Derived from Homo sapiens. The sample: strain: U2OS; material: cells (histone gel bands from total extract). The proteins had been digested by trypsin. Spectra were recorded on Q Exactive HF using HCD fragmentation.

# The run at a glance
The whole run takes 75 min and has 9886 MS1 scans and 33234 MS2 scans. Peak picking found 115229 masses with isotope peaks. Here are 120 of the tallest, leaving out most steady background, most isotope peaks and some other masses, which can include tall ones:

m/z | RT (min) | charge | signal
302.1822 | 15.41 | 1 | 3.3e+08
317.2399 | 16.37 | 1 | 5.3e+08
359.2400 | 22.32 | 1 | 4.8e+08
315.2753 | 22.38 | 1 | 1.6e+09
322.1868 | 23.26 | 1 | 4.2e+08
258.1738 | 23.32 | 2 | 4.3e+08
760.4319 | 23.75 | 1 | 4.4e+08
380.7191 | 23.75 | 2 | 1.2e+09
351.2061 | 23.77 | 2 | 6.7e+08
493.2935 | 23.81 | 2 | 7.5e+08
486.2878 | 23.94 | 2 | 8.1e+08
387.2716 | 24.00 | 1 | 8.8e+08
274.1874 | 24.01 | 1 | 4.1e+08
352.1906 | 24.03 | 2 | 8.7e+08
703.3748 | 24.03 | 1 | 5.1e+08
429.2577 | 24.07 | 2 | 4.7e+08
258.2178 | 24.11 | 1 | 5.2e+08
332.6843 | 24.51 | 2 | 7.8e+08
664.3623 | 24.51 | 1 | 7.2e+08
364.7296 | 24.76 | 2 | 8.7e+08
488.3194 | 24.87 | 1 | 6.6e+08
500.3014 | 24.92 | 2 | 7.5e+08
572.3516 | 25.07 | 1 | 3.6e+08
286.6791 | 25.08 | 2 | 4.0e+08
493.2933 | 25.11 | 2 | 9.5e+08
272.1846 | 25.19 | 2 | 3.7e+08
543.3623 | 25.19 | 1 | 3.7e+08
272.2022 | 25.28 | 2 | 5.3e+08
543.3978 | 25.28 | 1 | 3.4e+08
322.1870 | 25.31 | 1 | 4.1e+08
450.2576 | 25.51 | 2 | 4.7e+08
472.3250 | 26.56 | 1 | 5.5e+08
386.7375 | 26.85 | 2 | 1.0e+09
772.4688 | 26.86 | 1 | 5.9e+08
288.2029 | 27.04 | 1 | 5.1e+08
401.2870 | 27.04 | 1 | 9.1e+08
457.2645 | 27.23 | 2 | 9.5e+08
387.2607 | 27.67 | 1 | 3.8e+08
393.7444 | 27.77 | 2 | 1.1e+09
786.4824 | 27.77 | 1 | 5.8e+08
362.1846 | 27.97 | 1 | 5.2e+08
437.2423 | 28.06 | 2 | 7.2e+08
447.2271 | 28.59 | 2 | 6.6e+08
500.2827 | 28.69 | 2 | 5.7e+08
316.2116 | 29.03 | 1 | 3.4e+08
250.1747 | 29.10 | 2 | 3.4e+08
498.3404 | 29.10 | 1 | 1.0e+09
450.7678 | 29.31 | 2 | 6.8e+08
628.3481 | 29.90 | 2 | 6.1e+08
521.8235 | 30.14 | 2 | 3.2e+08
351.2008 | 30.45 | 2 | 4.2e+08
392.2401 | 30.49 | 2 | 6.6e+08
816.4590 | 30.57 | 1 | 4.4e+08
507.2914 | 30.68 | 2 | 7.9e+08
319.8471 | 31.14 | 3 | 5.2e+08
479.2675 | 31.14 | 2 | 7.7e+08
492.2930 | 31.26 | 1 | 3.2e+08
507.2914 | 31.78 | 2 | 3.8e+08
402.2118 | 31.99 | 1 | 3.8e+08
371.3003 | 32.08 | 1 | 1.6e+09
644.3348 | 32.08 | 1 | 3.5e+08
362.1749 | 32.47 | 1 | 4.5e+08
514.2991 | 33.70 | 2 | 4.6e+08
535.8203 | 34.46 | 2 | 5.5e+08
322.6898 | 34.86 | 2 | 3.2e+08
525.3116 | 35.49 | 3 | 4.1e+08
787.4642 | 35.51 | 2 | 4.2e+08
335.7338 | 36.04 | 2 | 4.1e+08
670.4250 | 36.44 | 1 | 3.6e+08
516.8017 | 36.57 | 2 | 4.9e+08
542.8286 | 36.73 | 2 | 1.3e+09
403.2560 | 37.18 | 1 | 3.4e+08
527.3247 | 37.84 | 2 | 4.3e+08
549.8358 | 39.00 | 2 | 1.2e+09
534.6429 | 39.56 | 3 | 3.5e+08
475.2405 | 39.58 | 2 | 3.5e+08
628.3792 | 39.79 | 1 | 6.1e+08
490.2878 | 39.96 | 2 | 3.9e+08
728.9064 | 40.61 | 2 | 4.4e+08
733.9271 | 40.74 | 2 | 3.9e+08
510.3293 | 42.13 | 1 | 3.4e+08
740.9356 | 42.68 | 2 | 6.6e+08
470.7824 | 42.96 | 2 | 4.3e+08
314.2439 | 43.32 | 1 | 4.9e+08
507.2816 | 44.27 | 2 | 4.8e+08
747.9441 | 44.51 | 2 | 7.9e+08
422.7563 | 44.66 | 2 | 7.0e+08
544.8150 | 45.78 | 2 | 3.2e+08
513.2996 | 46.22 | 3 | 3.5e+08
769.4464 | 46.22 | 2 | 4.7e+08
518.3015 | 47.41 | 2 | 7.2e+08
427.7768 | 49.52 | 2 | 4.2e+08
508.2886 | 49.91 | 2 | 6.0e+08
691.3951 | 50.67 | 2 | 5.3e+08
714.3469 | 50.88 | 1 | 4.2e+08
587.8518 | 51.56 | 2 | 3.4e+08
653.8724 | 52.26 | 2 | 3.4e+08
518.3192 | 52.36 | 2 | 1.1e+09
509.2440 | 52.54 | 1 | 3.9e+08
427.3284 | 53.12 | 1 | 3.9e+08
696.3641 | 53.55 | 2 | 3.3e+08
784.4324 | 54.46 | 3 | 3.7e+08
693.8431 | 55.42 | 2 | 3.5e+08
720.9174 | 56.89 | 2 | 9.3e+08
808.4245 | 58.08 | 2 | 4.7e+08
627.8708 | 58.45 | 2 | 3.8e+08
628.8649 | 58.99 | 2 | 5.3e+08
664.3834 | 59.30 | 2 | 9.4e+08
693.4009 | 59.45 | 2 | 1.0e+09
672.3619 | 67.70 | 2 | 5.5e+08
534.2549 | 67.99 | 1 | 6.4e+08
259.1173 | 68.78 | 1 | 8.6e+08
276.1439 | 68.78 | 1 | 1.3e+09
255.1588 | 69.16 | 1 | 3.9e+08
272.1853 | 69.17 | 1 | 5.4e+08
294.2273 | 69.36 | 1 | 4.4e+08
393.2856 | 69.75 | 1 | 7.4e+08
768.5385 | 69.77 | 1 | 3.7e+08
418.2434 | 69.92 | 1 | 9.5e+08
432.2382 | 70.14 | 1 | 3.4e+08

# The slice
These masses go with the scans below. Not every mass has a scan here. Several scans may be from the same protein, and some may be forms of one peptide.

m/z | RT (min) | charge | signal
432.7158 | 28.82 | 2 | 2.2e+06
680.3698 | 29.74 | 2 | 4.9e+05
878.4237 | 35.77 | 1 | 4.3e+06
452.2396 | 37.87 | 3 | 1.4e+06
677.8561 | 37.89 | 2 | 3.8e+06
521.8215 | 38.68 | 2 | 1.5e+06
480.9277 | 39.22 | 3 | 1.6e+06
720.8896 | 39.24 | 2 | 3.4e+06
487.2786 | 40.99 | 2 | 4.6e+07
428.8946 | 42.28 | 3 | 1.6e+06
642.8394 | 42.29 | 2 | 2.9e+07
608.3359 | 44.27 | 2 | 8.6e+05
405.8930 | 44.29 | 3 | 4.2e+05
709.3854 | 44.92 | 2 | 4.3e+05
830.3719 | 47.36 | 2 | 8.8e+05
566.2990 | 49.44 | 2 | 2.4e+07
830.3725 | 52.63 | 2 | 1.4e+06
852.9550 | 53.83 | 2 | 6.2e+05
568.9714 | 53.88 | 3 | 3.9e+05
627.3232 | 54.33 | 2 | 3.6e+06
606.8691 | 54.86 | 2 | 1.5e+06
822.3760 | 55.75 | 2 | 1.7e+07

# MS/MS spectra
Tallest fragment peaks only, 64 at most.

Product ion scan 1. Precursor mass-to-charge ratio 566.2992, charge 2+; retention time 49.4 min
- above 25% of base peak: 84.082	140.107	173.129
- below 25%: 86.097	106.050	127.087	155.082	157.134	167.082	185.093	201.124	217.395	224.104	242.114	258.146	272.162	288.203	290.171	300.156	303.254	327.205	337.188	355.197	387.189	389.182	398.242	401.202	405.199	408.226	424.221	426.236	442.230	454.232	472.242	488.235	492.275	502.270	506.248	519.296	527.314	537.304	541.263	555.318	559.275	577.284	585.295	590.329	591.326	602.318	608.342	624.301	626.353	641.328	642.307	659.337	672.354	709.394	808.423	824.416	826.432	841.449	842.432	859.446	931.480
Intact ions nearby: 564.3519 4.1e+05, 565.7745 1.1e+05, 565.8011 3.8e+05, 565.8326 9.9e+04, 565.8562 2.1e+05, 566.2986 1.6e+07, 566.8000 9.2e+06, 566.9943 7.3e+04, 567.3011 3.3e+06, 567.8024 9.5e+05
Sequences that fit:
#1 SLGPSLATDK(prop)S 0.90
Protein: Thioredoxin-related transmembrane protein 1 (TMX1, Q9H3N1)
Peak labels: 106.050: y1, 290.171: y2, 405.199: y3, 506.248: y4, 577.284: y5, 931.480: y9, 201.124: b2, 258.146: b3, 355.197: b4, 442.230: b5, 555.318: b6, 626.353: b7, 842.432: b9, 272.162: y2-H2O, 387.189: y3-H2O, 488.235: y4-H2O, 559.275: y5-H2O, 672.354: y6-H2O, 337.188: b4-H2O, 424.221: b5-H2O, 537.304: b6-H2O, 608.342: b7-H2O, 709.394: b8-H2O, 824.416: b9-H2O, 173.129: a2, 327.205: a4, 224.104: internal-GPS-H2O, 242.114: internal-GPS, 401.202: internal-TDK(prop), 472.242: internal-ATDK(prop), 86.097: imm. L/I

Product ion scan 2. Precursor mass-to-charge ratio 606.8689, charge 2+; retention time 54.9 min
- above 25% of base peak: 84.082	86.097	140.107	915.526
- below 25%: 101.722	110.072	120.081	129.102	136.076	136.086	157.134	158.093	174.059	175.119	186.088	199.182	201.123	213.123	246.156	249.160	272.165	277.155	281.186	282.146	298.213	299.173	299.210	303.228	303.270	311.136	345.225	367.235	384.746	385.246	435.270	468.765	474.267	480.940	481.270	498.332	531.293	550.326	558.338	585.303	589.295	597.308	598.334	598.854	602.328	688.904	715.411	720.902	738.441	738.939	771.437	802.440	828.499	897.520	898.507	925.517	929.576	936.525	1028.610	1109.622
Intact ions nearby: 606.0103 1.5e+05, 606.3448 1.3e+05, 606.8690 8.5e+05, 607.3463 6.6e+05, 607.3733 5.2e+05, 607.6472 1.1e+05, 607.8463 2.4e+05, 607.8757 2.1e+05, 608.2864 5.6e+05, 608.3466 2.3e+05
Sequences that fit:
#1 LK(prop)SIIQEVAR 0.90
Protein: Protein disulfide-isomerase TMX3 (TMX3, Q96JJ7)
Peak labels: 175.119: y1, 246.156: y2, 345.225: y3, 474.267: y4, 602.328: y5, 715.411: y6, 828.499: y7, 915.526: y8, 550.326: y9++, 298.213: b2, 385.246: b3, 498.332: b4, 158.093: y1-NH3, 585.303: y5-NH3, 897.520: y8-H2O, 898.507: y8-NH3, 281.186: b2-NH3, 367.235: b3-H2O, 201.123: internal-SI, 86.097: imm. L/I

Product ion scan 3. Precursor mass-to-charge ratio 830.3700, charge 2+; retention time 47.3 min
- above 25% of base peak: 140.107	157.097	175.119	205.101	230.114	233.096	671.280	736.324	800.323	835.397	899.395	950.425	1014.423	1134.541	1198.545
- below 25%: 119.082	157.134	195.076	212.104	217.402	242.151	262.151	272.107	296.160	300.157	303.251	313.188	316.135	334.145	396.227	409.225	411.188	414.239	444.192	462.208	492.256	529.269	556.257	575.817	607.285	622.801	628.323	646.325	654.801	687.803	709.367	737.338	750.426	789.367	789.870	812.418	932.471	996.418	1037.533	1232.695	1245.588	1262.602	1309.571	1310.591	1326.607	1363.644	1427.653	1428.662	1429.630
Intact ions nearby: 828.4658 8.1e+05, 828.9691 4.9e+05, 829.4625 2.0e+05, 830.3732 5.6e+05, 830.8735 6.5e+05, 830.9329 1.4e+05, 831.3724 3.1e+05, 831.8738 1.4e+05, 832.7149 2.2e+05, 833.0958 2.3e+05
Sequences that fit:
#1 TMTQK(prop)DVEDM(ox)FSR 0.90
Protein: ELAV-like protein 1 (ELAVL1, Q15717)
Peak labels: 175.119: y1, 262.151: y2, 409.225: y3, 556.257: y4, 671.280: y5, 800.323: y6, 899.395: y7, 1014.423: y8, 1198.545: y9, 1326.607: y10, 1427.653: y11, 233.096: b2, 334.145: b3, 462.208: b4, 646.325: b5, 492.256: y4-CH4SO, 607.285: y5-CH4SO, 736.324: y6-CH4SO, 835.397: y7-CH4SO, 950.425: y8-CH4SO, 996.418: y8-H2O, 1134.541: y9-CH4SO, 1262.602: y10-CH4SO, 1309.571: y10-NH3, 654.801: y10-H2O++, 316.135: b3-H2O, 444.192: b4-H2O, 205.101: a2, 212.104: internal-TQ-H2O, 230.114: internal-TQ, 300.157: internal-K(prop)D, 313.188: internal-QK(prop), 396.227: internal-TQK(prop)-H2O, 414.239: internal-TQK(prop), 1428.662: y11 isotope

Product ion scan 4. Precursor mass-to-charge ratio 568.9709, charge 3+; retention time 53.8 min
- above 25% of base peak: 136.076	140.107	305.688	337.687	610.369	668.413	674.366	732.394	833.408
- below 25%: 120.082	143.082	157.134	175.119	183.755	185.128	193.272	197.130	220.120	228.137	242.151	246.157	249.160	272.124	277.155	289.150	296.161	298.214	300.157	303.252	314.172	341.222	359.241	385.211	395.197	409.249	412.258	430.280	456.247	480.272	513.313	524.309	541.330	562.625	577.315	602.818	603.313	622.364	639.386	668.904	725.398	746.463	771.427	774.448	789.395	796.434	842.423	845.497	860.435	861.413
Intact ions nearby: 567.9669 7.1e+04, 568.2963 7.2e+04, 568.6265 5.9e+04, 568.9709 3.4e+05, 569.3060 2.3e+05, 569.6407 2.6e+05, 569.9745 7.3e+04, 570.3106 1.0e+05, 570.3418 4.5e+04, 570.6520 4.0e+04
Sequences that fit:
#1 AAEK(prop)LYLADPM(ox)K(prop)AR 0.90
Protein: Signal recognition particle 9 kDa protein (SRP9, P49458)
Peak labels: 175.119: y1, 246.157: y2, 430.280: y3, 577.315: y4, 674.366: y5, 337.687: y5++, 789.395: y6, 395.197: y6++, 860.435: y7, 143.082: b2, 272.124: b3, 456.247: b4, 732.394: b6, 513.313: y4-CH4SO, 610.369: y5-CH4SO, 305.688: y5-CH4SO++, 725.398: y6-CH4SO, 796.434: y7-CH4SO, 842.423: y7-H2O, 157.134: internal-LA-CO, 185.128: internal-LA, 249.160: internal-LY-CO, 277.155: internal-LY, 296.161: internal-EK(prop)-H2O, 298.214: internal-K(prop)L, 300.157: internal-LAD, 314.172: internal-EK(prop), 385.211: internal-AEK(prop), 136.076: imm. Y

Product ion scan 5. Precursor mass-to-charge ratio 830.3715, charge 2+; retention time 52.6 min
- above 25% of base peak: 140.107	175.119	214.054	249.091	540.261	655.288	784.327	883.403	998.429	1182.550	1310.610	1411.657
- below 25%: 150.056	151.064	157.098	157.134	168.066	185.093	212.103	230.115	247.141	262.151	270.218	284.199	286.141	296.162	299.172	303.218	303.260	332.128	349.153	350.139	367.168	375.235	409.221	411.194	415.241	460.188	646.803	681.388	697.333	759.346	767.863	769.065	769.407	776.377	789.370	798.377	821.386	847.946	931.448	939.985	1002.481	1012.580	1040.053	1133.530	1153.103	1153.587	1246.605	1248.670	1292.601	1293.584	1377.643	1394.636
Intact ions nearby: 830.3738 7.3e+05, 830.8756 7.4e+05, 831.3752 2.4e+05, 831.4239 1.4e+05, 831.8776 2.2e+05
Same precursor as scan 3, but 5 min later. A modification may sit on another residue here, which would move the fragments between the two sites. Shared peaks include scan 3's y1, y2 and y3.
Sequences that fit:
#1 TM(ox)TQK(prop)DVEDMFSR 0.90
Protein: ELAV-like protein 1 (ELAVL1, Q15717)
Peak labels: 175.119: y1, 262.151: y2, 409.221: y3, 540.261: y4, 655.288: y5, 784.327: y6, 883.403: y7, 998.429: y8, 1182.550: y9, 1310.610: y10, 1411.657: y11, 249.091: b2, 350.139: b3, 1292.601: y10-H2O, 1293.584: y10-NH3, 646.803: y10-H2O++, 1394.636: y11-NH3, 697.333: y11-H2O++, 185.093: b2-CH4SO, 286.141: b3-CH4SO, 332.128: b3-H2O, 460.188: b4-H2O, 798.377: p-CH4SO++, 212.103: internal-TQ-H2O, 230.115: internal-TQ

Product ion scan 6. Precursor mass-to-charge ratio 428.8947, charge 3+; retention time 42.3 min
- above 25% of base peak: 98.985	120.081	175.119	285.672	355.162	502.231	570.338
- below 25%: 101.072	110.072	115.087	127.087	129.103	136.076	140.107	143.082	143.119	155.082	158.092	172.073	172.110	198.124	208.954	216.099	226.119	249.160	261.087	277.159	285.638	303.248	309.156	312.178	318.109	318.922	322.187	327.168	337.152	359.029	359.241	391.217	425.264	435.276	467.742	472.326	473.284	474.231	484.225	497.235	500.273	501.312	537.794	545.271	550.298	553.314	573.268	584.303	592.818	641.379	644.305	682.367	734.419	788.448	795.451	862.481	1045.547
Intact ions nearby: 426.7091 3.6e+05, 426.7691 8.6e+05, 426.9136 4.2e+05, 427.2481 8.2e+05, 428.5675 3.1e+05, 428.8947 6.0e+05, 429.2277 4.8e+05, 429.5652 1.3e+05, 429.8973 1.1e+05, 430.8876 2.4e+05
Sequences that fit:
#1 AAPGAEFAPNK(prop)R 0.90
Protein: Non-POU domain-containing octamer-binding protein (NONO, Q15233)
Peak labels: 175.119: y1, 359.241: y2, 473.284: y3, 570.338: y4, 285.672: y4++, 641.379: y5, 788.448: y6, 1045.547: y9, 143.082: b2, 497.235: b6, 644.305: b7, 158.092: y1-NH3, 553.314: y4-NH3, 277.159: y4-NH3++, 115.087: a2, 127.087: internal-PG-CO, 155.082: internal-PG, 226.119: internal-APG, 355.162: internal-PGAE, 502.231: internal-PGAEF, 573.268: internal-PGAEFA, 120.081: imm. F

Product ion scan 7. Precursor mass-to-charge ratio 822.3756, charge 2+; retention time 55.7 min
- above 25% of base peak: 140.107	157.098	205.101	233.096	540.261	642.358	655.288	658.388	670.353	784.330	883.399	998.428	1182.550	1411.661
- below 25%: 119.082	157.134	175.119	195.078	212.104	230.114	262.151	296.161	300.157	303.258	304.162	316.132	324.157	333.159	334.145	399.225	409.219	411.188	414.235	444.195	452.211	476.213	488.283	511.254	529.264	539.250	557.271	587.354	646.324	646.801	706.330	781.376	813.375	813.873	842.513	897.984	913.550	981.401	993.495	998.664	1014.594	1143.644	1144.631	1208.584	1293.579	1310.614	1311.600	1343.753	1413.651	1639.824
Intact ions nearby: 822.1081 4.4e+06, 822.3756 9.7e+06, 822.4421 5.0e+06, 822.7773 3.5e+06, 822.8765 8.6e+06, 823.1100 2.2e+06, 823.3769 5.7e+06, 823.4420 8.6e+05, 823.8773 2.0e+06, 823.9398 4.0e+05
Relative to scan 3, the neutral mass is about 15.99 Da lighter. Recurring here: scan 3's b2, b3, b5, y1, y2 and y3. Shifted by that mass: that scan's y4 to 540.261, y5 to 655.288, y6 to 784.330, y7 to 883.399, y8 to 998.428.
Sequences that fit:
#1 TMTQK(prop)DVEDMFSR 0.90
Protein: ELAV-like protein 1 (ELAVL1, Q15717)
Peak labels: 175.119: y1, 262.151: y2, 409.219: y3, 540.261: y4, 655.288: y5, 784.330: y6, 883.399: y7, 998.428: y8, 1182.550: y9, 1310.614: y10, 1411.661: y11, 706.330: y11++, 233.096: b2, 334.145: b3, 646.324: b5, 981.401: y8-NH3, 1293.579: y10-NH3, 646.801: y10-H2O++, 316.132: b3-H2O, 444.195: b4-H2O, 205.101: a2, 813.375: p-H2O++, 212.104: internal-TQ-H2O, 230.114: internal-TQ, 300.157: internal-K(prop)D, 399.225: internal-K(prop)DV, 414.235: internal-TQK(prop), 529.264: internal-TQK(prop)D, 813.873: p-H2O++ isotope

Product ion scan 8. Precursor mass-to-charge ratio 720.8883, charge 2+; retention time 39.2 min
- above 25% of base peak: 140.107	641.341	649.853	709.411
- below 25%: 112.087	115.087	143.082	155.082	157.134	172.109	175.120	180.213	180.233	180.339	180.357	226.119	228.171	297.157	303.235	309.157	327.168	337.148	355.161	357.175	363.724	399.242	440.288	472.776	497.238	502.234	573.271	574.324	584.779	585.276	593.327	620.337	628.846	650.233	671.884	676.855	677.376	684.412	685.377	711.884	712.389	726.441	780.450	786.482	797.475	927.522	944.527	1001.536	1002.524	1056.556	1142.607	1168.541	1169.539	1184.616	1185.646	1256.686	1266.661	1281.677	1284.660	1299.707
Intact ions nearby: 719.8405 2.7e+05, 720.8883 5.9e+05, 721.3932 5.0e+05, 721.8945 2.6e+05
Relative to scan 6, this peptide measures about 156.10 Da heavier. Shared peaks include that scan's b2, b6 and y1. Moved by the same mass: that scan's y4 to 726.441 (y5 here), y5 to 797.475 (y6 here).
Sequences that fit:
#1 AAPGAEFAPNK(prop)RR 0.90
Protein: Non-POU domain-containing octamer-binding protein (NONO, Q15233)
Peak labels: 175.120: y1, 726.441: y5, 797.475: y6, 399.242: y6++, 472.776: y7++, 649.853: y11++, 685.377: y12++, 143.082: b2, 297.157: b4, 497.238: b6, 1266.661: b12, 709.411: y5-NH3, 780.450: y6-NH3, 927.522: y7-NH3, 1056.556: y8-NH3, 1184.616: y10-NH3, 1281.677: y11-NH3, 641.341: y11-NH3++, 676.855: y12-NH3++, 115.087: a2, 711.884: p-H2O++, 155.082: internal-PG, 226.119: internal-APG, 355.161: internal-PGAE, 502.234: internal-PGAEF, 573.271: internal-PGAEFA, 112.087: imm. R-NH3, 712.389: p-H2O++ isotope

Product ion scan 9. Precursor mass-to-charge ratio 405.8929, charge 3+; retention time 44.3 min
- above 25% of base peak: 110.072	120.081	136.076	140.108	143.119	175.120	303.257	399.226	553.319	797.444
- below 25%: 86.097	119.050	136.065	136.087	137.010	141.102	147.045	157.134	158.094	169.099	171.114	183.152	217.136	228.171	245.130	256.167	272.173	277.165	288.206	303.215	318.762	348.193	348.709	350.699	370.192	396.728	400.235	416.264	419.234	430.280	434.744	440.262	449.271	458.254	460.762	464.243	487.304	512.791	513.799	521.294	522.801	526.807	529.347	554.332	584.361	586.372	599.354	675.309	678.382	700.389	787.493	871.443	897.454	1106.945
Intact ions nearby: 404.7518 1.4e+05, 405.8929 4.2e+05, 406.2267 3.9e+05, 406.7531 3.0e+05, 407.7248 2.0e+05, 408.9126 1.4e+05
Sequences that fit:
#1 YK(prop)APFHQLR 0.90
Protein: SWI/SNF-related matrix-associated actin-dependent regulator of chromatin subfamily A member 1 (SMARCA1, P28370) (or a close relative)
Peak labels: 175.120: y1, 288.206: y2, 416.264: y3, 553.319: y4, 277.165: y4++, 700.389: y5, 350.699: y5++, 797.444: y6, 399.226: y6++, 434.744: y7++, 526.807: y8++, 348.193: b2, 419.234: b3, 158.094: y1-NH3, 141.102: internal-AP-CO, 169.099: internal-AP, 217.136: internal-PF-CO, 228.171: internal-K(prop)A-CO, 245.130: internal-PF, 256.167: internal-K(prop)A, 86.097: imm. L/I, 110.072: imm. H, 120.081: imm. F, 136.076: imm. Y

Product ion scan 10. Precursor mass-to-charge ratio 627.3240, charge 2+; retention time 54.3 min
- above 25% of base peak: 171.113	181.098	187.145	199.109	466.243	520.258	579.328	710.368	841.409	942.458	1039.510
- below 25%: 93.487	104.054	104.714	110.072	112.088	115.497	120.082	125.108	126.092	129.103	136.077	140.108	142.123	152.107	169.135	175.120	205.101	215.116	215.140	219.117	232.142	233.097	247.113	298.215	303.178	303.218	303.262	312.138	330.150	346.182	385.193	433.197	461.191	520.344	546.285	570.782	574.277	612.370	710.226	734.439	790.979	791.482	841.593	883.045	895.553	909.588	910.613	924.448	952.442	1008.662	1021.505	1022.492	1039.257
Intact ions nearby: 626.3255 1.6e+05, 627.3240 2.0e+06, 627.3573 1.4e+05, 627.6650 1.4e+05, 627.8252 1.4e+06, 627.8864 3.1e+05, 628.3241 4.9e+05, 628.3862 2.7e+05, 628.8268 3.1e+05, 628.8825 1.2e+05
Sequences that fit:
#1 LTPTMMLYAGR 0.99
Protein: Branched-chain alpha-ketoacid dehydrogenase kinase (BCKDK, O14874)
Peak labels: 175.120: y1, 232.142: y2, 303.178: y3, 466.243: y4, 579.328: y5, 710.368: y6, 841.409: y7, 942.458: y8, 1039.510: y9, 520.258: y9++, 570.782: y10++, 215.140: b2, 215.116: y2-NH3, 924.448: y8-H2O, 1021.505: y9-H2O, 187.145: a2, 171.113: internal-TP-CO, 181.098: internal-TP-H2O, 199.109: internal-TP, 205.101: internal-TM-CO, 233.097: internal-TM, 312.138: internal-PTM-H2O, 330.150: internal-PTM, 461.191: internal-PTMM, 574.277: internal-PTMML, 104.054: imm. M, 112.088: imm. R-NH3, 136.077: imm. Y

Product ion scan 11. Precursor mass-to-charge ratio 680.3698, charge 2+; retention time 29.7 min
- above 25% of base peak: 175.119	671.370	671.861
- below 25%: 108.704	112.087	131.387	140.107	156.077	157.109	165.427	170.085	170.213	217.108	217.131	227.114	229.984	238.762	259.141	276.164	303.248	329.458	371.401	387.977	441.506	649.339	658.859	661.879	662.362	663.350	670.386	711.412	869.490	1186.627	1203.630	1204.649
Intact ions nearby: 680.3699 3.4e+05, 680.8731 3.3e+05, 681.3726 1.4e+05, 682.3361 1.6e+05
Sequences that fit:
#1 RQIK(prop)ESASQTR 0.90
Protein: Cytokine receptor-like factor 3 (CRLF3, Q8IUI8)
Peak labels: 175.119: y1, 276.164: y2, 649.339: y6, 1203.630: y10, 711.412: b5, 869.490: b7, 157.109: y1-H2O, 259.141: y2-NH3, 1186.627: y10-NH3, 671.370: p-H2O++, 671.861: p-NH3++, 112.087: imm. R-NH3

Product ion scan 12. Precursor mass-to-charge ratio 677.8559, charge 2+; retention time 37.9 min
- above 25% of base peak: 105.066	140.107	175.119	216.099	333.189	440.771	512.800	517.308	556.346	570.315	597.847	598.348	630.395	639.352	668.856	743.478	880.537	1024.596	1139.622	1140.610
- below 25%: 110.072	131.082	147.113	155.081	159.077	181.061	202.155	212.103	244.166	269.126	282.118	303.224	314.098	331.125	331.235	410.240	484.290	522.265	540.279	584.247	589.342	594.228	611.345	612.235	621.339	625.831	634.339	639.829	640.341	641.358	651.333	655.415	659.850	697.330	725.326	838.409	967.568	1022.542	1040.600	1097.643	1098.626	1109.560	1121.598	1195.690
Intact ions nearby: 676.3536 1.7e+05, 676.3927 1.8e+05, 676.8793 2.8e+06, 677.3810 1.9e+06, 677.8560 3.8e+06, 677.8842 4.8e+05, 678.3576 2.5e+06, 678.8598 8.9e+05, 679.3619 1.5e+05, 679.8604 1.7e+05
Sequences that fit:
#1 SQDGSHLLK(prop)SAR 0.90
Protein: Branched-chain alpha-ketoacid dehydrogenase kinase (BCKDK, O14874)
Peak labels: 175.119: y1, 333.189: y3, 517.308: y4, 630.395: y5, 743.478: y6, 880.537: y7, 440.771: y7++, 967.568: y8, 484.290: y8++, 1024.596: y9, 512.800: y9++, 1139.622: y10, 570.315: y10++, 634.339: y11++, 216.099: b2, 331.125: b3, 612.235: b6, 725.326: b7, 838.409: b8, 1109.560: b10, 1121.598: y10-H2O, 625.831: y11-NH3++, 314.098: b3-NH3, 594.228: b6-H2O, 584.247: a6, 697.330: a7, 668.856: p-H2O++, 131.082: internal-SA-CO, 159.077: internal-SA, 282.118: internal-GSH, 110.072: imm. H

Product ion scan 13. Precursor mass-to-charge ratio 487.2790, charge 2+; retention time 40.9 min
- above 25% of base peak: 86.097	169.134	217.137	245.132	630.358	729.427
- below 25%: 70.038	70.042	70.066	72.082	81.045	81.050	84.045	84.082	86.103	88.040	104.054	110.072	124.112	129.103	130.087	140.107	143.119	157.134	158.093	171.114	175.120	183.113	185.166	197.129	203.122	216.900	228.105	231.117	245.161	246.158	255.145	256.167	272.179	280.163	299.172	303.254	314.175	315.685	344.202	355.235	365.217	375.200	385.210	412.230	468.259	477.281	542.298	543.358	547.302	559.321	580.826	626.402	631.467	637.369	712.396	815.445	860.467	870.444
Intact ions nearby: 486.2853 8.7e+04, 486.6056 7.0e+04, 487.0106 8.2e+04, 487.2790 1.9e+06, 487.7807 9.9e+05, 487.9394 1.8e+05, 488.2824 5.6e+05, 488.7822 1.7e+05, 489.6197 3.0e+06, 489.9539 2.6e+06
Sequences that fit:
#1 LMVAK(prop)EAR 0.90
Protein: Signal recognition particle 9 kDa protein (SRP9, P49458)
Peak labels: 175.120: y1, 246.158: y2, 375.200: y3, 559.321: y4, 280.163: y4++, 630.358: y5, 315.685: y5++, 729.427: y6, 365.217: y6++, 860.467: y7, 245.132: b2, 344.202: b3, 158.093: y1-NH3, 542.298: y4-NH3, 712.396: y6-NH3, 217.137: a2, 143.119: internal-VA-CO, 171.114: internal-VA, 203.122: internal-MV-CO, 231.117: internal-MV, 256.167: internal-AK(prop), 355.235: internal-VAK(prop), 385.210: internal-AK(prop)E, 72.082: imm. V, 84.045: imm. E-H2O, 86.097: imm. L/I, 104.054: imm. M

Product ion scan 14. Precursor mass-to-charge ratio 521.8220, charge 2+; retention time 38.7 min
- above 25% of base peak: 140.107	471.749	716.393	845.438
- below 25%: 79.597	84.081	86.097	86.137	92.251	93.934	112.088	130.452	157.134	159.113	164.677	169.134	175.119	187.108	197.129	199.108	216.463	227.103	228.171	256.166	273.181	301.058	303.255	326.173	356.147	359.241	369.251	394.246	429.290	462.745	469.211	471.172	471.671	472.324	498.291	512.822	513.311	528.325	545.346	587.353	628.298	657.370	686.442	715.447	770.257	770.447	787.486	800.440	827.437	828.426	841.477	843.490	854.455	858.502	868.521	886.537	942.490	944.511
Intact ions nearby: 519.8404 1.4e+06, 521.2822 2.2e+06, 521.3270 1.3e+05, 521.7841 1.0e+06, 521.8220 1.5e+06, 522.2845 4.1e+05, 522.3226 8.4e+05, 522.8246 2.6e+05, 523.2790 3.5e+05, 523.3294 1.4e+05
Sequences that fit:
#1 K(prop)ALETLRR 0.40
#2 K(prop)AIETLRR 0.40
#3 (prop)-KALETLRR 0.05
Protein: Induced myeloid leukemia cell differentiation protein Mcl-1 (MCL1, Q07820) (or a close relative)
Peak labels under the best match: 175.119: y1, 545.346: y4, 273.181: y4++, 787.486: y6, 394.246: y6++, 858.502: y7, 256.166: b2, 369.251: b3, 498.291: b4, 868.521: b7, 528.325: y4-NH3, 657.370: y5-NH3, 770.447: y6-NH3, 841.477: y7-NH3, 157.134: a1, 228.171: a2, 512.822: p-H2O++, 513.311: p-NH3++, 86.097: imm. L/I, 112.088: imm. R-NH3

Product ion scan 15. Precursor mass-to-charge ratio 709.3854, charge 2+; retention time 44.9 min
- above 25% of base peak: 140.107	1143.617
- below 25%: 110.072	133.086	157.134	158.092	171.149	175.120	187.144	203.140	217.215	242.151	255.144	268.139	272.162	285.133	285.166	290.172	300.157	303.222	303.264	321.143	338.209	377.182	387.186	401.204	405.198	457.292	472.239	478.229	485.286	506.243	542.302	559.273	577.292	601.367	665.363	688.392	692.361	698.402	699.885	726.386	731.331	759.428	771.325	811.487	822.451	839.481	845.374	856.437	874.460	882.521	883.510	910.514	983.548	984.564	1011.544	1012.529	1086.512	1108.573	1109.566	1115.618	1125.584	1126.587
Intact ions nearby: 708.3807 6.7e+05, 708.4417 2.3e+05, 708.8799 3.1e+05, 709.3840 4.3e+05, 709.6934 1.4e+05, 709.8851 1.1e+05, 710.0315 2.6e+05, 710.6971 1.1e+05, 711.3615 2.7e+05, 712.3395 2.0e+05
Sequences that fit:
#1 QRSLGPSLATDK(prop)S picked at isotope +2 0.90
Protein: Thioredoxin-related transmembrane protein 1 (TMX1, Q9H3N1)
Peak labels: 290.172: y2, 405.198: y3, 506.243: y4, 577.292: y5, 874.460: y8, 285.166: b2, 485.286: b4, 542.302: b5, 726.386: b7, 839.481: b8, 910.514: b9, 1011.544: b10, 1126.587: b11, 272.162: y2-H2O, 387.186: y3-H2O, 559.273: y5-H2O, 856.437: y8-H2O, 268.139: b2-NH3, 822.451: b8-NH3, 1108.573: b11-H2O, 1109.566: b11-NH3, 457.292: a4, 882.521: a9, 401.204: internal-TDK(prop), 472.239: internal-ATDK(prop)

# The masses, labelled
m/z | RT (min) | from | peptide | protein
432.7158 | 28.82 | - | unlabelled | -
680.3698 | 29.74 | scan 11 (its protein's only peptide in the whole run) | RQIK(prop)ESASQTR | CRLF3 (rests on one peptide)
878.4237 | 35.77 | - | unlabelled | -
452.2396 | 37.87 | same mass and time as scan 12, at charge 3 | SQDGSHLLK(prop)SAR | BCKDK
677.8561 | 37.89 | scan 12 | SQDGSHLLK(prop)SAR | BCKDK
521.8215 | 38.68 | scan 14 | K(prop)ALETLRR (site uncertain) | MCL1 (or a close relative)
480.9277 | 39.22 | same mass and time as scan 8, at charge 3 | AAPGAEFAPNK(prop)RR | NONO
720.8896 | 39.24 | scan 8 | AAPGAEFAPNK(prop)RR | NONO
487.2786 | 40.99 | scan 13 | LMVAK(prop)EAR | SRP9
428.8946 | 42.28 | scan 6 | AAPGAEFAPNK(prop)R | NONO
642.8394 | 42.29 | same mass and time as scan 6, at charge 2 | AAPGAEFAPNK(prop)R | NONO
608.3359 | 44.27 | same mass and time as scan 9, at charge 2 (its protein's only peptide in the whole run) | YK(prop)APFHQLR | SMARCA1 (or a close relative) (rests on one peptide)
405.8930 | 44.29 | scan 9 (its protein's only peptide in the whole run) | YK(prop)APFHQLR | SMARCA1 (or a close relative) (rests on one peptide)
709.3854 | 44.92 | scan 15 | QRSLGPSLATDK(prop)S picked at isotope +2 | TMX1
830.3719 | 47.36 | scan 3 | TMTQK(prop)DVEDM(ox)FSR | ELAVL1
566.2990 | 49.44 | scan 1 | SLGPSLATDK(prop)S | TMX1
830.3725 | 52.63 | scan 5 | TM(ox)TQK(prop)DVEDMFSR | ELAVL1
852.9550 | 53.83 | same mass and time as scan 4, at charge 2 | AAEK(prop)LYLADPM(ox)K(prop)AR | SRP9
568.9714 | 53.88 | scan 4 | AAEK(prop)LYLADPM(ox)K(prop)AR | SRP9
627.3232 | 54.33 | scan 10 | LTPTMMLYAGR | BCKDK
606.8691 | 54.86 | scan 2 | LK(prop)SIIQEVAR | TMX3
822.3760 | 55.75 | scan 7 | TMTQK(prop)DVEDMFSR | ELAVL1

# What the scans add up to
- Scans 1 and 15: 2 peptides of Thioredoxin-related transmembrane protein 1 (TMX1, Q9H3N1). These scans cover residues 268-280 of its 280 residues.
- Scans 4 and 13: 2 peptides of Signal recognition particle 9 kDa protein (SRP9, P49458). These scans cover residues 13-26 and 72-79 of its 86 residues.
- Scans 6 and 8: 2 peptides of Non-POU domain-containing octamer-binding protein (NONO, Q15233). These scans cover residues 457-469 of its 471 residues.
- Scans 10 and 12: 2 peptides of Branched-chain alpha-ketoacid dehydrogenase kinase (BCKDK, O14874). These scans cover residues 70-92 of its 412 residues.